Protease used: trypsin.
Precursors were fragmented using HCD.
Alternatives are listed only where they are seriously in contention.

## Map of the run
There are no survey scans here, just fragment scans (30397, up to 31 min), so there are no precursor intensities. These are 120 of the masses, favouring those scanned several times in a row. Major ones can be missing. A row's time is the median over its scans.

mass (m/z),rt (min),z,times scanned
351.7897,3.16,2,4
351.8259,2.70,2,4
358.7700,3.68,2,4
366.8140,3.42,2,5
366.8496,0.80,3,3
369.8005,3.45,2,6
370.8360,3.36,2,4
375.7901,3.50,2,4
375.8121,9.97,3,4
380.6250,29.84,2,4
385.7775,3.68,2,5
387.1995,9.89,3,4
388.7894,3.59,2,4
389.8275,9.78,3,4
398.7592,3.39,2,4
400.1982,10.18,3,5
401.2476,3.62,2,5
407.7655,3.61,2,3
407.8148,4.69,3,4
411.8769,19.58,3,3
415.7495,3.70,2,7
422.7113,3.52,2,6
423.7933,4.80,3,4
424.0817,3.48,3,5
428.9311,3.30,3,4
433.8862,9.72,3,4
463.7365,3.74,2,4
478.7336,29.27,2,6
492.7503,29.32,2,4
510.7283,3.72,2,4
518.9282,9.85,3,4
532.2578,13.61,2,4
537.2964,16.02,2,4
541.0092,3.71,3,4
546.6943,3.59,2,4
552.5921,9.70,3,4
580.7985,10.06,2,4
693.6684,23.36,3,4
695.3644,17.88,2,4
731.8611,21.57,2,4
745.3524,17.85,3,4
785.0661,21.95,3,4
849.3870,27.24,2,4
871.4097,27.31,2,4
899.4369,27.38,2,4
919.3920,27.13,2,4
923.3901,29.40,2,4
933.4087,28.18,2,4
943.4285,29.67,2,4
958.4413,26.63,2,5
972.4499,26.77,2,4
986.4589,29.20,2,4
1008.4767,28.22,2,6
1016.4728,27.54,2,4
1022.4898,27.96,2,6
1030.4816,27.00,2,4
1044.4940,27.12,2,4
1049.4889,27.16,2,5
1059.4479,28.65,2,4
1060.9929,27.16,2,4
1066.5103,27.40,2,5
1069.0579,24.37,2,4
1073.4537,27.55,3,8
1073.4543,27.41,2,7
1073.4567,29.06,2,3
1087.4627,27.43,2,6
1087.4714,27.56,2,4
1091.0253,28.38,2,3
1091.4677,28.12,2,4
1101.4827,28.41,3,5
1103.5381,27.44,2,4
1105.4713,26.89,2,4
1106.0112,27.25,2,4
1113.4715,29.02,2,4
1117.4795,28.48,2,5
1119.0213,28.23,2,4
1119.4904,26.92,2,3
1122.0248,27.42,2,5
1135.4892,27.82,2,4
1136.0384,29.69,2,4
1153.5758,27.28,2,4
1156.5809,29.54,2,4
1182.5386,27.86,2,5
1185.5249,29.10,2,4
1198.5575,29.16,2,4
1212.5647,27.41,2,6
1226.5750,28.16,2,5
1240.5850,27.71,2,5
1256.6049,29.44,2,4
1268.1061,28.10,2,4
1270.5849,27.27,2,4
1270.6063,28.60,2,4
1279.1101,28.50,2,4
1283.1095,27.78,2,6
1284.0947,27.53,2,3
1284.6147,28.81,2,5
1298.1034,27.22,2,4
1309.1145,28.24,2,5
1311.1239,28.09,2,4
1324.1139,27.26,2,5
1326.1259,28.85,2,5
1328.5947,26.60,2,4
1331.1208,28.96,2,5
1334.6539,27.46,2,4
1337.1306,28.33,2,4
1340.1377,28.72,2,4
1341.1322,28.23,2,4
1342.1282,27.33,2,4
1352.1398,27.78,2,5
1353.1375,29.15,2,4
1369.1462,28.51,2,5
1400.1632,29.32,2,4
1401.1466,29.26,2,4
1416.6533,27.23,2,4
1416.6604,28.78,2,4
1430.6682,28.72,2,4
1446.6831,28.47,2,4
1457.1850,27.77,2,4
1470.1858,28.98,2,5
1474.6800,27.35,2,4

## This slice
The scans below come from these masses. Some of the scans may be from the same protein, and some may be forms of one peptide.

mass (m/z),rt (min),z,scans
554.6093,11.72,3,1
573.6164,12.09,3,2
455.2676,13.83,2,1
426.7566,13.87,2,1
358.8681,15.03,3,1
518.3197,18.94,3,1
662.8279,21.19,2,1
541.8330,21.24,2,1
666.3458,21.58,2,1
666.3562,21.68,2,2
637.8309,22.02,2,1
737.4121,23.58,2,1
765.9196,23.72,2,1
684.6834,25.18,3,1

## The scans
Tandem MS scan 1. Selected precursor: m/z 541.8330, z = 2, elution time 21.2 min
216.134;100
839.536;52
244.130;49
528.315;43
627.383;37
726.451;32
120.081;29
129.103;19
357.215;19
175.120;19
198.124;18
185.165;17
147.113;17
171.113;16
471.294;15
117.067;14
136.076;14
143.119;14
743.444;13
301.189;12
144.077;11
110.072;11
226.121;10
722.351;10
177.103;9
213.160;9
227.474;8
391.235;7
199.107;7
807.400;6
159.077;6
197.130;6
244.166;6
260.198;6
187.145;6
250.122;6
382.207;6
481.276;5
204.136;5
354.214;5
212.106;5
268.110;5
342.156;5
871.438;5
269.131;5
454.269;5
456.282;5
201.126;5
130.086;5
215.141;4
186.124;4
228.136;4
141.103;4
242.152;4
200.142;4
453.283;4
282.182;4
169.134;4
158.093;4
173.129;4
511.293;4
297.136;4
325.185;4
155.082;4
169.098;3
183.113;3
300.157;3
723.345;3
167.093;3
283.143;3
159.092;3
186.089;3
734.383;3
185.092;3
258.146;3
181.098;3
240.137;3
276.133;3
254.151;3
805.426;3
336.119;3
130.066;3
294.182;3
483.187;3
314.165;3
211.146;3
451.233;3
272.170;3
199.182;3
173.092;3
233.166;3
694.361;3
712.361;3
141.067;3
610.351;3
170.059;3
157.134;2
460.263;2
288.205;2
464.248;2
Interpretation: [Carbamidomethyl]-SVIVVGPNLK - 70%; something else - 30%
Peak identities: 117.067 [a1]; 129.103 [y1-H2O]; 130.086 [y1-NH3]; 147.113 [y1]; 155.082 [int(GP)]; 185.165 [int(VI-CO)]; 200.142 [int(NL-CO)]; 213.160 [int(VI)]; 216.134 [a2]; 226.121 [b2-H2O]; 228.136 [int(NL)]; 244.130 [b2]; 254.151 [int(VGP)]; 260.198 [y2]; 325.185 [int(PNL)]; 357.215 [b3]; 382.207 [int(GPNL)]; 453.283 [y4-H2O]; 454.269 [y4-NH3]; 456.282 [b4]; 471.294 [y4]; 511.293 [y5-NH3]; 528.315 [y5]; 627.383 [y6]; 726.451 [y7]; 839.536 [y8]

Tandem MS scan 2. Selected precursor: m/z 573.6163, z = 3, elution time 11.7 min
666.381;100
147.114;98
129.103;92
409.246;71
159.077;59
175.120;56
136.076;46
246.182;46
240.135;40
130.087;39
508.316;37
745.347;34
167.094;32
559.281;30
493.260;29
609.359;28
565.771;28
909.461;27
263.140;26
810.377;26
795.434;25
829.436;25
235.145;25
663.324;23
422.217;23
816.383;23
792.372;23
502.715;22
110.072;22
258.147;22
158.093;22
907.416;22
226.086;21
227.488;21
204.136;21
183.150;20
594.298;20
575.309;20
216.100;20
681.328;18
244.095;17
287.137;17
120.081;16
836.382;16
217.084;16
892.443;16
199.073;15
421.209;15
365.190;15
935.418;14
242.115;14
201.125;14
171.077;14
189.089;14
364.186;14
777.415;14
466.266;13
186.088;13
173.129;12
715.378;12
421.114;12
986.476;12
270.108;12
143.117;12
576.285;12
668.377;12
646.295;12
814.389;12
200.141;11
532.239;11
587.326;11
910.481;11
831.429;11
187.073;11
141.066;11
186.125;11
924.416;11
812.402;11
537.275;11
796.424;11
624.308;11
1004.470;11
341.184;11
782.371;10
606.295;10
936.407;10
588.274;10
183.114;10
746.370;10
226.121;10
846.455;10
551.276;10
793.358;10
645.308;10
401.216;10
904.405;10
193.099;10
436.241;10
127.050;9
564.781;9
Interpretation: LNH[Carbamidomethyl]ATSENEGTVYVK - 40%; [Carbamidomethyl]-LNHATSENEGTVYVK - 30%; something else - 30%
The peaks do not settle the modification site.
Peak identities, taking the likeliest candidate: 110.072 [immonium H]; 129.103 [y1-H2O]; 130.087 [y1-NH3]; 136.076 [immonium Y]; 147.114 [y1]; 200.141 [a2]; 240.135 [int(GTV-H2O)]; 246.182 [y2]; 258.147 [int(GTV)]; 364.186 [int(TVY)]; 409.246 [y3]; 421.209 [int(GTVY)]; 422.217 [b3]; 493.260 [b4]; 508.316 [y4]; 576.285 [b5-H2O]; 594.298 [b5]; 609.359 [y5]; 663.324 [b6-H2O]; 666.381 [y6]; 681.328 [b6]; 746.370 [y13++]; 777.415 [y7-H2O]; 792.372 [b7-H2O]; 793.358 [b7-NH3]; 795.434 [y7]; 810.377 [b7]; 892.443 [y8-NH3]; 909.461 [y8]; 924.416 [b8]

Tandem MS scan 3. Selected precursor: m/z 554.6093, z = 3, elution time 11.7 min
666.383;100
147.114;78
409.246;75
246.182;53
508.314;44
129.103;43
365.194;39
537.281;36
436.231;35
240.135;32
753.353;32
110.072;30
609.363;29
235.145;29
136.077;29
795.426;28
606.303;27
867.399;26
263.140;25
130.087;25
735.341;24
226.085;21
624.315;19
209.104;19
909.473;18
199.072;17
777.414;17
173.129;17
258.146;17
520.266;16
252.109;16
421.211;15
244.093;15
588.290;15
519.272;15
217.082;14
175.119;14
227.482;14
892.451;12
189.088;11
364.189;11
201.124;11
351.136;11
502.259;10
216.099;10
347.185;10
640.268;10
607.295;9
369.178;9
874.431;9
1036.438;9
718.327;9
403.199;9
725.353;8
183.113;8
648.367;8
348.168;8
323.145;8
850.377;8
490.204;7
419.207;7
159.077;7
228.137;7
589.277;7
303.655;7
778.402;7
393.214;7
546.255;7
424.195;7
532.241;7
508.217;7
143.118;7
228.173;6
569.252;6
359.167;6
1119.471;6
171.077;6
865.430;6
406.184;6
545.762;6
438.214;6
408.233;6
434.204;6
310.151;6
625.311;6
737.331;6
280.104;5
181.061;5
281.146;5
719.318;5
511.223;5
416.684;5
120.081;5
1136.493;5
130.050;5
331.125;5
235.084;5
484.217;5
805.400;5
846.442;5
Interpretation: LNHATSENEGTVYVK - 99%
Peak identities: 110.072 [immonium H]; 129.103 [y1-H2O]; 130.087 [y1-NH3]; 136.077 [immonium Y]; 147.114 [y1]; 159.077 [int(GT)]; 171.077 [int(TS-H2O)]; 173.129 [int(TV-CO)]; 183.113 [int(TV-H2O)]; 189.088 [int(TS)]; 199.072 [int(SE-H2O)]; 201.124 [int(TV)]; 209.104 [int(HA)]; 216.099 [int(EN-CO)]; 217.082 [int(SE)]; 226.085 [int(EN-H2O)]; 228.137 [b2]; 228.173 [y2-H2O]; 235.145 [int(VY-CO)]; 240.135 [int(GTV-H2O)]; 244.093 [int(EN)]; 246.182 [y2]; 252.109 [int(NH)]; 258.146 [int(GTV)]; 263.140 [int(VY)]; 303.655 [b6-H2O++]; 310.151 [int(HAT)]; 323.145 [int(NHA)]; 331.125 [int(SEN)]; 347.185 [b3-H2O]; 348.168 [b3-NH3]; 364.189 [int(TVY)]; 365.194 [b3]; 409.246 [y3]; 419.207 [b4-NH3]; 421.211 [int(GTVY)]; 424.195 [int(NHAT)]; 434.204 [b8++]; 436.231 [b4]; 508.314 [y4]; 519.272 [b5-H2O]; 537.281 [b5]; 569.252 [b11-NH3++]; 606.303 [b6-H2O]; 609.363 [y5]; 624.315 [b6]; 648.367 [y6-H2O]; 666.383 [y6]; 735.341 [b7-H2O]; 753.353 [b7]; 777.414 [y7-H2O]; 778.402 [y7-NH3]; 795.426 [y7]; 850.377 [b8-NH3]; 867.399 [b8]; 892.451 [y8-NH3]; 909.473 [y8]; 1036.438 [b10-NH3]; 1136.493 [b11-H2O]

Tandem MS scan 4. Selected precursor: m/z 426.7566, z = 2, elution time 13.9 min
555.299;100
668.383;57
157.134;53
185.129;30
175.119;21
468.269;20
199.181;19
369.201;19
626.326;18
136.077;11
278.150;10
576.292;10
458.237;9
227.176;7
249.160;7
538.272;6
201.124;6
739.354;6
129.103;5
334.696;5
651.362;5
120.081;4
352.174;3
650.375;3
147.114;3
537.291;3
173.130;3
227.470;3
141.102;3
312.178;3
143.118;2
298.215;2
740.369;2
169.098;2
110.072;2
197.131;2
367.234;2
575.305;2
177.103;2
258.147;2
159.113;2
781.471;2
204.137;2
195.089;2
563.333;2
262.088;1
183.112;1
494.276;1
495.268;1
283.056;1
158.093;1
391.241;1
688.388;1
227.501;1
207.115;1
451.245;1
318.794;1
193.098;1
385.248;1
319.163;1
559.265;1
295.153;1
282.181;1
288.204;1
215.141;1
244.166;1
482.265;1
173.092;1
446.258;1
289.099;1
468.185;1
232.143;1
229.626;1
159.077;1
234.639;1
Interpretation: ALISVGHR - 99%
Peak identities: 110.072 [immonium H]; 157.134 [a2]; 158.093 [y1-NH3]; 173.130 [int(IS-CO)]; 175.119 [y1]; 183.112 [int(IS-H2O)]; 185.129 [b2]; 195.089 [int(GH)]; 199.181 [int(LI-CO)]; 201.124 [int(IS)]; 227.176 [int(LI)]; 234.639 [y4++]; 278.150 [y5++]; 295.153 [y2-NH3]; 298.215 [b3]; 312.178 [y2]; 334.696 [y6++]; 352.174 [y3-NH3]; 367.234 [b4-H2O]; 369.201 [y3]; 385.248 [b4]; 391.241 [y7++]; 451.245 [y4-NH3]; 468.269 [y4]; 537.291 [y5-H2O]; 538.272 [y5-NH3]; 555.299 [y5]; 650.375 [y6-H2O]; 651.362 [y6-NH3]; 668.383 [y6]; 781.471 [y7]

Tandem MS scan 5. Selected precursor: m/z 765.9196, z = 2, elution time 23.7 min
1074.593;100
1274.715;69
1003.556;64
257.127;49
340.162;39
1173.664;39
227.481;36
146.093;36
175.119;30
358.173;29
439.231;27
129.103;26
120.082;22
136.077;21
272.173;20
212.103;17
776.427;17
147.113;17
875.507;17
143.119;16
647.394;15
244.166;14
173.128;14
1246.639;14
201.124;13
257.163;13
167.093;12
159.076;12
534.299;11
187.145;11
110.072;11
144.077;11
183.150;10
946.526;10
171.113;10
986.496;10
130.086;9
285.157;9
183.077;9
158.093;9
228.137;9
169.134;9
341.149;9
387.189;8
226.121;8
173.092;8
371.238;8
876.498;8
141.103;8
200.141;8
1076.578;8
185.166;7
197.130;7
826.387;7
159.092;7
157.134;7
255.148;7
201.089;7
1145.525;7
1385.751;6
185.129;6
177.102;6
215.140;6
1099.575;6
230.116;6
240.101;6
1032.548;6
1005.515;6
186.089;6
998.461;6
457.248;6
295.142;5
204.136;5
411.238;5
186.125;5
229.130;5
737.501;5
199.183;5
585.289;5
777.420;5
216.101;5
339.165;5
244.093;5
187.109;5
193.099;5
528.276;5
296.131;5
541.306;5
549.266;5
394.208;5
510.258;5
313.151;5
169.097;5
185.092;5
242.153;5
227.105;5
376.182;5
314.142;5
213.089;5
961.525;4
Interpretation: [Carbamidomethyl]-AQTVAGAVELYVPR - 70%; something else - 30%
Peak identities: 136.077 [immonium Y]; 143.119 [int(VA-CO)]; 158.093 [y1-NH3]; 169.134 [int(VP-CO)]; 171.113 [int(VA)]; 173.128 [int(TV-CO)]; 175.119 [y1]; 197.130 [int(VP)]; 201.124 [int(TV)]; 229.130 [a2]; 240.101 [b2-NH3]; 255.148 [y2-NH3]; 257.127 [b2]; 272.173 [y2]; 340.162 [b3-H2O]; 341.149 [b3-NH3]; 358.173 [b3]; 371.238 [y3]; 439.231 [b4-H2O]; 457.248 [b4]; 510.258 [b5-H2O]; 528.276 [b5]; 534.299 [y4]; 585.289 [b6]; 647.394 [y5]; 776.427 [y6]; 875.507 [y7]; 946.526 [y8]; 1003.556 [y9]; 1074.593 [y10]; 1173.664 [y11]; 1274.715 [y12]; 1385.751 [y13-NH3]

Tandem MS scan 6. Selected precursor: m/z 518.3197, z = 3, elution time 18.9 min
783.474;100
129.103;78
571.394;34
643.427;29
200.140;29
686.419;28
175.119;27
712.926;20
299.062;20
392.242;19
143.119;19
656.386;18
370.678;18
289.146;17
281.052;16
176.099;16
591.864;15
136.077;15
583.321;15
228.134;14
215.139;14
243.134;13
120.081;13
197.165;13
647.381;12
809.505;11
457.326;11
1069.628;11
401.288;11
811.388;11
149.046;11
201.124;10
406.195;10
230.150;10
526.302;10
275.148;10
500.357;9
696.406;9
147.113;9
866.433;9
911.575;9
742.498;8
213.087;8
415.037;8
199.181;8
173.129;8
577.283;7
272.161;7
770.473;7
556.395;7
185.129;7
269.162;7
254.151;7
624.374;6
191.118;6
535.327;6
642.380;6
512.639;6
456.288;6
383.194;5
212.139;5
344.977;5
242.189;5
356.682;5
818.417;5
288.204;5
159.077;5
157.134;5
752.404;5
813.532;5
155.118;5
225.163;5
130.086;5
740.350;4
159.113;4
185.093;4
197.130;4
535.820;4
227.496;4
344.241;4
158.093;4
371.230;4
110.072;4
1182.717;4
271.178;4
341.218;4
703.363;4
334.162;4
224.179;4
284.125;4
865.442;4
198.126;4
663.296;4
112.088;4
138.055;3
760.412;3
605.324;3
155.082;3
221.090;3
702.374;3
Interpretation: KLELGTKPDAVLLR - 99%
Peak identities: 112.088 [immonium R-NH3]; 158.093 [y1-NH3]; 175.119 [y1]; 224.179 [b2-H2O]; 225.163 [b2-NH3]; 242.189 [b2]; 254.151 [int(LGT-H2O)]; 271.178 [y2-NH3]; 272.161 [int(LGT)]; 284.125 [int(PDA)]; 288.204 [y2]; 371.230 [b3]; 383.194 [int(PDAV)]; 392.242 [y7++]; 401.288 [y3]; 456.288 [y8++]; 500.357 [y4]; 512.639 [parent-NH3+++]; 535.327 [y10++]; 571.394 [y5]; 591.864 [y11++]; 624.374 [b6-H2O]; 642.380 [b6]; 647.381 [y12-H2O++]; 656.386 [y12++]; 686.419 [y6]; 712.926 [y13++]; 770.473 [b7]; 783.474 [y7]; 911.575 [y8]; 1069.628 [y10]; 1182.717 [y11]

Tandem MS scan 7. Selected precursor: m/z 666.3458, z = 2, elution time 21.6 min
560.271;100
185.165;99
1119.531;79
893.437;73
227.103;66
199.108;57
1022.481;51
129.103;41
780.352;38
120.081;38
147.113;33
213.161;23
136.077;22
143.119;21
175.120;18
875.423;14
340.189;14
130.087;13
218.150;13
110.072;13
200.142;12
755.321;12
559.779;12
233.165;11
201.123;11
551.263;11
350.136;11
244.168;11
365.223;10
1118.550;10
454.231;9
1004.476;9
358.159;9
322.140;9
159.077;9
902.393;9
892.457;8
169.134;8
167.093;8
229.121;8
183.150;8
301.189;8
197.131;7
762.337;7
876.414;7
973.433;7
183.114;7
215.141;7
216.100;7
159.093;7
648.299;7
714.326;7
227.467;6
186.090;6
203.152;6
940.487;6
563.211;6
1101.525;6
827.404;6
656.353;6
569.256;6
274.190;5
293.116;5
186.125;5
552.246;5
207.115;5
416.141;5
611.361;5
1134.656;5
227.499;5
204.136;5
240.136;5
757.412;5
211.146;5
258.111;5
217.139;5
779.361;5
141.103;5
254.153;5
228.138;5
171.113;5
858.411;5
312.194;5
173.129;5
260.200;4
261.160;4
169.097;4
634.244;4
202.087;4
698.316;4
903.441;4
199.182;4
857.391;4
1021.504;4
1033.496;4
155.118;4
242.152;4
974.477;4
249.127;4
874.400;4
Interpretation: VLPELND[Carbamidomethyl]EFAK - 45%; VLPELNDE[Carbamidomethyl]FAK - 30%; something else - 25%
The peaks do not settle the modification site.
Peak identities, taking the likeliest candidate: 120.081 [immonium F]; 129.103 [y1-H2O]; 130.087 [y1-NH3]; 147.113 [y1]; 183.150 [int(LP-CO)]; 185.165 [a2]; 199.108 [int(PE-CO)]; 200.142 [y2-H2O]; 201.123 [y2-NH3]; 211.146 [int(LP)]; 213.161 [b2]; 218.150 [y2]; 227.103 [int(PE)]; 340.189 [int(LPE)]; 365.223 [y3]; 416.141 [int(ND[Carbamidomethyl]E)]; 454.231 [int(PELN)]; 551.263 [y9-H2O++]; 560.271 [y9++]; 563.211 [int(ND[Carbamidomethyl]EF)]; 648.299 [y5-H2O]; 755.321 [int(PELND[Carbamidomethyl]E)]; 762.337 [y6-H2O]; 780.352 [y6]; 875.423 [y7-H2O]; 876.414 [y7-NH3]; 893.437 [y7]; 1004.476 [y8-H2O]; 1022.481 [y8]; 1101.525 [y9-H2O]; 1119.531 [y9]

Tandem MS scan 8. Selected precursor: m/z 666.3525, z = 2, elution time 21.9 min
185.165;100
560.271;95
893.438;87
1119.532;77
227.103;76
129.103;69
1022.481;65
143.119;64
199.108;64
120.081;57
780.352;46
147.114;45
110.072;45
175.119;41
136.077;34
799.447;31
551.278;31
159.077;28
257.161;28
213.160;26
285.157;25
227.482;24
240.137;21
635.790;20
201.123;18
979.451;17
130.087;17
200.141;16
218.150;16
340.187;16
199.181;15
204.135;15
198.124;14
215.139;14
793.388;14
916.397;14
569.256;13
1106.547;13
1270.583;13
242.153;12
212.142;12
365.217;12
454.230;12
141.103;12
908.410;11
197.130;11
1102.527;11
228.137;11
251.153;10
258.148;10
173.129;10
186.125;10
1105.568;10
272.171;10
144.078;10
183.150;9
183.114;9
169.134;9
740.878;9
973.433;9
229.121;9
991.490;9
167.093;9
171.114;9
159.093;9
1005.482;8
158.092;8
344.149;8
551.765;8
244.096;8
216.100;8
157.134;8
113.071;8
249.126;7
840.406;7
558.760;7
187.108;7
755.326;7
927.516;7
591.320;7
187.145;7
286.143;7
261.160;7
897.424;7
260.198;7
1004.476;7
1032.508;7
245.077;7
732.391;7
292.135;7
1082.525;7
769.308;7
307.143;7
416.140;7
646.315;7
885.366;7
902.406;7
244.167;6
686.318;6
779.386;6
Interpretation: VLPELNDE[Carbamidomethyl]FAK - 35%; something else - 65%
Peak identities: 120.081 [immonium F]; 129.103 [y1-H2O]; 130.087 [y1-NH3]; 147.114 [y1]; 185.165 [a2]; 200.141 [y2-H2O]; 201.123 [y2-NH3]; 213.160 [b2]; 218.150 [y2]; 340.187 [int(LPE)]; 365.217 [y3]; 416.140 [int(NDE[Carbamidomethyl])]; 454.230 [int(PELN)]; 551.278 [y4]; 560.271 [y9++]; 569.256 [int(PELND)]; 755.326 [int(PELNDE[Carbamidomethyl])]; 780.352 [y6]; 893.438 [y7]; 1004.476 [y8-H2O]; 1005.482 [y8-H2O M+1]; 1022.481 [y8]; 1119.532 [y9]

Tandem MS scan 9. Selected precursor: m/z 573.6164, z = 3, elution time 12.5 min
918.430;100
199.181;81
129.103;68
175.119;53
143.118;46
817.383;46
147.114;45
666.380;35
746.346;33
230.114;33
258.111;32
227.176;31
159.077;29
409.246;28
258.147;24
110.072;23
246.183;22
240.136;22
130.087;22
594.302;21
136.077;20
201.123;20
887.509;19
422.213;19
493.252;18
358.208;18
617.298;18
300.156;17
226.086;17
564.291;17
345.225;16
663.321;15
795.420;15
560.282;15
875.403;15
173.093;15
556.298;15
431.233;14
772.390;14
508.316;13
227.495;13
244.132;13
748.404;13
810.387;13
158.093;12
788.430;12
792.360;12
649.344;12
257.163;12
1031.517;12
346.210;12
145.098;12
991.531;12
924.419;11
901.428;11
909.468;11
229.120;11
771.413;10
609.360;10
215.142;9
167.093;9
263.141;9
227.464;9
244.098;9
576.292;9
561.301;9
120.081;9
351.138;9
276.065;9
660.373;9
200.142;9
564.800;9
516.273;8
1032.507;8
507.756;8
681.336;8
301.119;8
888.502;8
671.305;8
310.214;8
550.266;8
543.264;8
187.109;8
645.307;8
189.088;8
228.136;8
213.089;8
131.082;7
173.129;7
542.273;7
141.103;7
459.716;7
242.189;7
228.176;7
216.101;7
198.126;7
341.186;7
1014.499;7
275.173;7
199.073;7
Compared with scan 3, this peptide measures about 57.02 Da heavier. Shared peaks include that scan's y1, y2, y3, y4, y5, y6, y7 and y8. Shifted by that mass: that scan's b3 to 422.213, b4 to 493.252, b5 to 594.302, b6 to 681.336, b7 to 810.387.
Interpretation: LNH[Carbamidomethyl]ATSENEGTVYVK - 75%; [Carbamidomethyl]-LNHATSENEGTVYVK - 15%
The peaks do not settle the modification site.
Peak identities, taking the likeliest candidate: 110.072 [immonium H]; 129.103 [y1-H2O]; 130.087 [y1-NH3]; 136.077 [immonium Y]; 147.114 [y1]; 200.142 [a2]; 228.136 [b2]; 240.136 [int(GTV-H2O)]; 246.183 [y2]; 258.147 [int(GTV)]; 409.246 [y3]; 422.213 [b3]; 493.252 [b4]; 508.316 [y4]; 576.292 [b5-H2O]; 594.302 [b5]; 609.360 [y5]; 649.344 [y6-NH3]; 663.321 [b6-H2O]; 666.380 [y6]; 681.336 [b6]; 746.346 [y13++]; 792.360 [b7-H2O]; 795.420 [y7]; 810.387 [b7]; 909.468 [y8]; 924.419 [b8]

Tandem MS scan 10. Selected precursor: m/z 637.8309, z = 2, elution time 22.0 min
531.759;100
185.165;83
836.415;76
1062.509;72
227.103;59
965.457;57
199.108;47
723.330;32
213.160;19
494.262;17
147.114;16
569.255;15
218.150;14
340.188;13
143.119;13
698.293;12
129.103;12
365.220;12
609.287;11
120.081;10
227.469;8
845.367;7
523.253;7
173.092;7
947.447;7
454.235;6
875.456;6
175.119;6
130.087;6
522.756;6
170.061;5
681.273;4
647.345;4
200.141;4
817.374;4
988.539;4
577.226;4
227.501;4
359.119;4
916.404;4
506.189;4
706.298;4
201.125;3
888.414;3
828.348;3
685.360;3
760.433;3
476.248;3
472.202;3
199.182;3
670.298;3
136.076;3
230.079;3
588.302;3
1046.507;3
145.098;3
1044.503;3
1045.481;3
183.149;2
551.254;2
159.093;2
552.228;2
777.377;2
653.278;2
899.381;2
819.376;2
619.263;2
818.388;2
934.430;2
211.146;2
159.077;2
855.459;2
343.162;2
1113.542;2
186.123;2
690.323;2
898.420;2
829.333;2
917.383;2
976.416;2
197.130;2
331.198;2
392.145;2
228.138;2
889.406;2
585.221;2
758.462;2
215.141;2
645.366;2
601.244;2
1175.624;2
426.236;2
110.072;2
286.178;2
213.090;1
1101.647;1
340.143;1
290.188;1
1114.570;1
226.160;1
Interpretation: VLPELNDEFAK - 99%
Peak identities: 120.081 [immonium F]; 129.103 [y1-H2O]; 130.087 [y1-NH3]; 147.114 [y1]; 183.149 [int(LP-CO)]; 185.165 [a2]; 199.108 [int(PE-CO)]; 200.141 [y2-H2O]; 201.125 [y2-NH3]; 211.146 [int(LP)]; 213.160 [b2]; 218.150 [y2]; 227.103 [int(PE)]; 230.079 [int(ND)]; 340.188 [int(LPE)]; 343.162 [int(LND)]; 359.119 [int(NDE)]; 365.220 [y3]; 392.145 [int(DEF)]; 472.202 [int(ELND)]; 476.248 [y4-H2O]; 494.262 [y4]; 506.189 [int(NDEF)]; 522.756 [y9-H2O++]; 523.253 [y9-H2O++ M+1]; 531.759 [y9++]; 569.255 [int(PELND)]; 588.302 [y10++]; 609.287 [y5]; 706.298 [y6-NH3]; 723.330 [y6]; 836.415 [y7]; 947.447 [y8-H2O]; 965.457 [y8]; 1044.503 [y9-H2O]; 1045.481 [y9-NH3]; 1062.509 [y9]

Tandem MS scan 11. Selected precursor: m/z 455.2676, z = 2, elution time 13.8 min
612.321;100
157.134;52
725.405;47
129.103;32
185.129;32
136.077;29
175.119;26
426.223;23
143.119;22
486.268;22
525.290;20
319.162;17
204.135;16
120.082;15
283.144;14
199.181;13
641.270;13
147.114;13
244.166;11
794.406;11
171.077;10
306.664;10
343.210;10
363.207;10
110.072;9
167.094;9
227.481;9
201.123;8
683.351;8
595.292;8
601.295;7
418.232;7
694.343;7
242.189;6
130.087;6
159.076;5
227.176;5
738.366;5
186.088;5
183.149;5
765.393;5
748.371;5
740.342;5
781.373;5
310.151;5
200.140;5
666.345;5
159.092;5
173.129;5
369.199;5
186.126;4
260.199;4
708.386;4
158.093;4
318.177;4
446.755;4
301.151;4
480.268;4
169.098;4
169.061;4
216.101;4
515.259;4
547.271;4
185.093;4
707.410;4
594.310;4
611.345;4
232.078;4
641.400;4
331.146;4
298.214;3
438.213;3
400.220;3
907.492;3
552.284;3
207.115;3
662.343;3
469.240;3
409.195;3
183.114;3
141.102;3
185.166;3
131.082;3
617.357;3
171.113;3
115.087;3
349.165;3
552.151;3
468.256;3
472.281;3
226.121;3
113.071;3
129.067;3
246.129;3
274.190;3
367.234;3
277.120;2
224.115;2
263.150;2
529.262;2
Compared with scan 4, this peptide measures about 57.02 Da heavier. The peaks in common include that scan's b2, b3 and y1. Moved by the same mass, divided by the ion's charge: scan 4's y2 to 369.199, y3 to 426.223, y4 to 525.290, y4++ to 263.150, y5 to 612.321.
Interpretation: ALISVGH[Carbamidomethyl]R - 90%
Peak identities: 110.072 [immonium H]; 157.134 [a2]; 158.093 [y1-NH3]; 173.129 [int(IS-CO)]; 175.119 [y1]; 183.114 [int(IS-H2O)]; 185.129 [b2]; 199.181 [int(LI-CO)]; 201.123 [int(IS)]; 227.176 [int(LI)]; 263.150 [y4++]; 298.214 [b3]; 306.664 [y5++]; 363.207 [y6++]; 367.234 [b4-H2O]; 369.199 [y2]; 409.195 [y3-NH3]; 426.223 [y3]; 438.213 [int(SVGH[Carbamidomethyl])]; 446.755 [parent-NH3++]; 525.290 [y4]; 594.310 [y5-H2O]; 595.292 [y5-NH3]; 612.321 [y5]; 708.386 [y6-NH3]; 725.405 [y6]

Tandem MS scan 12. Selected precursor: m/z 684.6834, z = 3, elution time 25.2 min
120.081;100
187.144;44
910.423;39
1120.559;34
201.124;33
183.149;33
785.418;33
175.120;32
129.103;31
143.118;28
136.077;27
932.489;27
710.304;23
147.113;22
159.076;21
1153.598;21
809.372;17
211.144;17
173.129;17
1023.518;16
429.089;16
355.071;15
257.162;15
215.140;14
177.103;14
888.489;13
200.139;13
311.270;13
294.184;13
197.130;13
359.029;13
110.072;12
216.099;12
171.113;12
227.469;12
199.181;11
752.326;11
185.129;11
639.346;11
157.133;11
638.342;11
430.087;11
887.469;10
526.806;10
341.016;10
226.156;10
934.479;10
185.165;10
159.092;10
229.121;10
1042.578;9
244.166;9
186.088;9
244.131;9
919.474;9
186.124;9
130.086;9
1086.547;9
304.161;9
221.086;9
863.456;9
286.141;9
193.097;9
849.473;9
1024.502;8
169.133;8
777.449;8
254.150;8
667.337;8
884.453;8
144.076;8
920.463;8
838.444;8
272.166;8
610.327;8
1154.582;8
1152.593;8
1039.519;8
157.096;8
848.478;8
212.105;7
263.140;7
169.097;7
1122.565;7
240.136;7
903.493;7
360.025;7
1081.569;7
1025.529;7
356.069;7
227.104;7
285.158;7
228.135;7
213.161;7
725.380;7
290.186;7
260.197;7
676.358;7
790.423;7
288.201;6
Interpretation: SPKPLDFFPLTVNYEER - 99%
Peak identities: 120.081 [immonium F]; 136.077 [immonium Y]; 157.096 [b3++]; 175.120 [y1]; 304.161 [y2]; 638.342 [b6]; 710.304 [y5]; 785.418 [b7]; 809.372 [y6]; 910.423 [y7]; 932.489 [b8]; 934.479 [y15++]; 1023.518 [y8]; 1120.559 [y9]

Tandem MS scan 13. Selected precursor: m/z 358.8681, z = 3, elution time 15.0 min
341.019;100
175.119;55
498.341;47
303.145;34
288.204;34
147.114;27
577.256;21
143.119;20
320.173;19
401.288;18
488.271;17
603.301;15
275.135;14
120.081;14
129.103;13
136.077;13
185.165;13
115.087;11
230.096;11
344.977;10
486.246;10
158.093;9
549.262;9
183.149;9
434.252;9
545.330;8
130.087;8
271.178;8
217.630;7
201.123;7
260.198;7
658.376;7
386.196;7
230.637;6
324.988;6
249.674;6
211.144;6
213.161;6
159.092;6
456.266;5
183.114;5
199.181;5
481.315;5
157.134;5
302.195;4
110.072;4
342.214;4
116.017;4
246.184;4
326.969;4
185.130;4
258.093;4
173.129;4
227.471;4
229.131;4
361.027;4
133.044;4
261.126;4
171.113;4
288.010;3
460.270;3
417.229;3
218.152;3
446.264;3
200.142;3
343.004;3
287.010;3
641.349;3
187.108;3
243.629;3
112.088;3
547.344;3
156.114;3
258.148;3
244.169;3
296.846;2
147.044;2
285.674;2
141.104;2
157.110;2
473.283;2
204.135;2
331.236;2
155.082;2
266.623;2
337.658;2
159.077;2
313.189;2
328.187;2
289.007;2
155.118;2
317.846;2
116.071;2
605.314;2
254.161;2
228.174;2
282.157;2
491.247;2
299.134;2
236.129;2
Interpretation: YRPC[Carbamidomethyl]PLLR - 99%
Peak identities: 112.088 [immonium R-NH3]; 133.044 [immonium C(cam)]; 136.077 [immonium Y]; 157.110 [y1-H2O]; 158.093 [y1-NH3]; 175.119 [y1]; 249.674 [y4++]; 271.178 [y2-NH3]; 288.204 [y2]; 303.145 [b2-NH3]; 320.173 [b2]; 337.658 [b5++]; 401.288 [y3]; 417.229 [b3]; 456.266 [y7++]; 481.315 [y4-NH3]; 498.341 [y4]; 549.262 [a4]; 577.256 [b4]; 641.349 [y5-NH3]; 658.376 [y5]

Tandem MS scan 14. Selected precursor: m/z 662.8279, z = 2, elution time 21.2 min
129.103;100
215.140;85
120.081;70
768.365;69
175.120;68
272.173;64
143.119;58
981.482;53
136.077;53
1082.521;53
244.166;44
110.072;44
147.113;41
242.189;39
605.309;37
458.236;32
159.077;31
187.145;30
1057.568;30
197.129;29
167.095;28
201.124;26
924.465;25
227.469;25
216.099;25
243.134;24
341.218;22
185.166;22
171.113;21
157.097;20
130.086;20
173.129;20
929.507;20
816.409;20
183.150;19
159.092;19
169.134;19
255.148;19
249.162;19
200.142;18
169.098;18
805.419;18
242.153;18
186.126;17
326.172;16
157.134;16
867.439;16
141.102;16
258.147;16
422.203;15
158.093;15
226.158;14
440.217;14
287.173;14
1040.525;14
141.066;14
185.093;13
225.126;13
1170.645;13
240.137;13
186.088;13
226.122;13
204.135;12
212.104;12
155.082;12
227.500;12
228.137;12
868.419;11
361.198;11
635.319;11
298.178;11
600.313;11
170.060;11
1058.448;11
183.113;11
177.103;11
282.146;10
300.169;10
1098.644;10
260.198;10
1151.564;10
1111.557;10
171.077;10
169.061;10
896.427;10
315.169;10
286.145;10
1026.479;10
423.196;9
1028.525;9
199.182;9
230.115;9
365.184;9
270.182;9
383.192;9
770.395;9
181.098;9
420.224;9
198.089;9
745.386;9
Interpretation: ELTGGVYFGEPR - 99%
Peak identities: 120.081 [immonium F]; 136.077 [immonium Y]; 158.093 [y1-NH3]; 175.120 [y1]; 198.089 [int(TGG-H2O)]; 215.140 [a2]; 216.099 [int(TGG)]; 225.126 [b2-H2O]; 243.134 [b2]; 255.148 [y2-NH3]; 272.173 [y2]; 315.169 [int(TGGV)]; 326.172 [b3-H2O]; 383.192 [b4-H2O]; 440.217 [b5-H2O]; 458.236 [y4]; 605.309 [y5]; 768.365 [y6]; 867.439 [b8]; 924.465 [y8]; 981.482 [y9]; 1082.521 [y10]

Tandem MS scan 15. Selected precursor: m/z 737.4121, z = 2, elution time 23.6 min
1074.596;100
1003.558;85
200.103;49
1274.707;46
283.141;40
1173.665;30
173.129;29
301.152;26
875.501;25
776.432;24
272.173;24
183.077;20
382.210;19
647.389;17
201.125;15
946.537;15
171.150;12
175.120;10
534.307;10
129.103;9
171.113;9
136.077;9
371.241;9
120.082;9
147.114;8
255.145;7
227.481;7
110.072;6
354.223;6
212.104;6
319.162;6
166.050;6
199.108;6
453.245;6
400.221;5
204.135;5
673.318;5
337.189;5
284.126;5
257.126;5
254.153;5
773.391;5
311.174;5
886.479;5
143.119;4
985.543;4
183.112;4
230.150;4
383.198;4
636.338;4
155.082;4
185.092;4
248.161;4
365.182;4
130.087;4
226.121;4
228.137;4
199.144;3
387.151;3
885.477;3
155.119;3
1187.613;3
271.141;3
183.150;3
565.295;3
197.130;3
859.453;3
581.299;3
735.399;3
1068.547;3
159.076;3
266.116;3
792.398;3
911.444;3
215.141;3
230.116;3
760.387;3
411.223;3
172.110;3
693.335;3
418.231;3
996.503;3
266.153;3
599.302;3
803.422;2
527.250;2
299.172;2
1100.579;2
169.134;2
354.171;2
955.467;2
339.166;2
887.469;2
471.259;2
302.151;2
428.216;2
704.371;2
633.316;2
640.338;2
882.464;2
Interpretation: AQTVAGAVELYVPR - 90%
Peak identities: 136.077 [immonium Y]; 143.119 [int(VA-CO)]; 169.134 [int(VP-CO)]; 171.113 [int(VA)]; 172.110 [a2]; 173.129 [int(TV-CO)]; 175.120 [y1]; 183.077 [b2-NH3]; 183.112 [int(TV-H2O)]; 197.130 [int(VP)]; 200.103 [b2]; 201.125 [int(TV)]; 212.104 [int(QT-H2O)]; 228.137 [int(VAG)]; 230.116 [int(QT)]; 255.145 [y2-NH3]; 272.173 [y2]; 283.141 [b3-H2O]; 284.126 [b3-NH3]; 299.172 [int(VAGA)]; 301.152 [b3]; 371.241 [y3]; 382.210 [b4-H2O]; 383.198 [b4-NH3]; 400.221 [b4]; 453.245 [b5-H2O]; 471.259 [b5]; 534.307 [y4]; 647.389 [y5]; 776.432 [y6]; 875.501 [y7]; 946.537 [y8]; 985.543 [y9-H2O]; 1003.558 [y9]; 1074.596 [y10]; 1173.665 [y11]; 1274.707 [y12]

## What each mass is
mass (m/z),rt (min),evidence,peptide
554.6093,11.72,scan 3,LNHATSENEGTVYVK
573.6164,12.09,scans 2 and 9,LNH[Carbamidomethyl]ATSENEGTVYVK (site uncertain)
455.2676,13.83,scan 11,ALISVGH[Carbamidomethyl]R
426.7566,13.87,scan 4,ALISVGHR
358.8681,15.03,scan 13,YRPC[Carbamidomethyl]PLLR
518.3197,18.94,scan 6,KLELGTKPDAVLLR
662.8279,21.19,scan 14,ELTGGVYFGEPR
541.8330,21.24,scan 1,[Carbamidomethyl]-SVIVVGPNLK (uncertain)
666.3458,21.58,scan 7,VLPELND[Carbamidomethyl]EFAK (only a guess)
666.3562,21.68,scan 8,VLPELNDE[Carbamidomethyl]FAK (only a guess)
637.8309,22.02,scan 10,VLPELNDEFAK
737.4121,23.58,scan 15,AQTVAGAVELYVPR
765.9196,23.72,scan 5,[Carbamidomethyl]-AQTVAGAVELYVPR (uncertain)
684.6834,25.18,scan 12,SPKPLDFFPLTVNYEER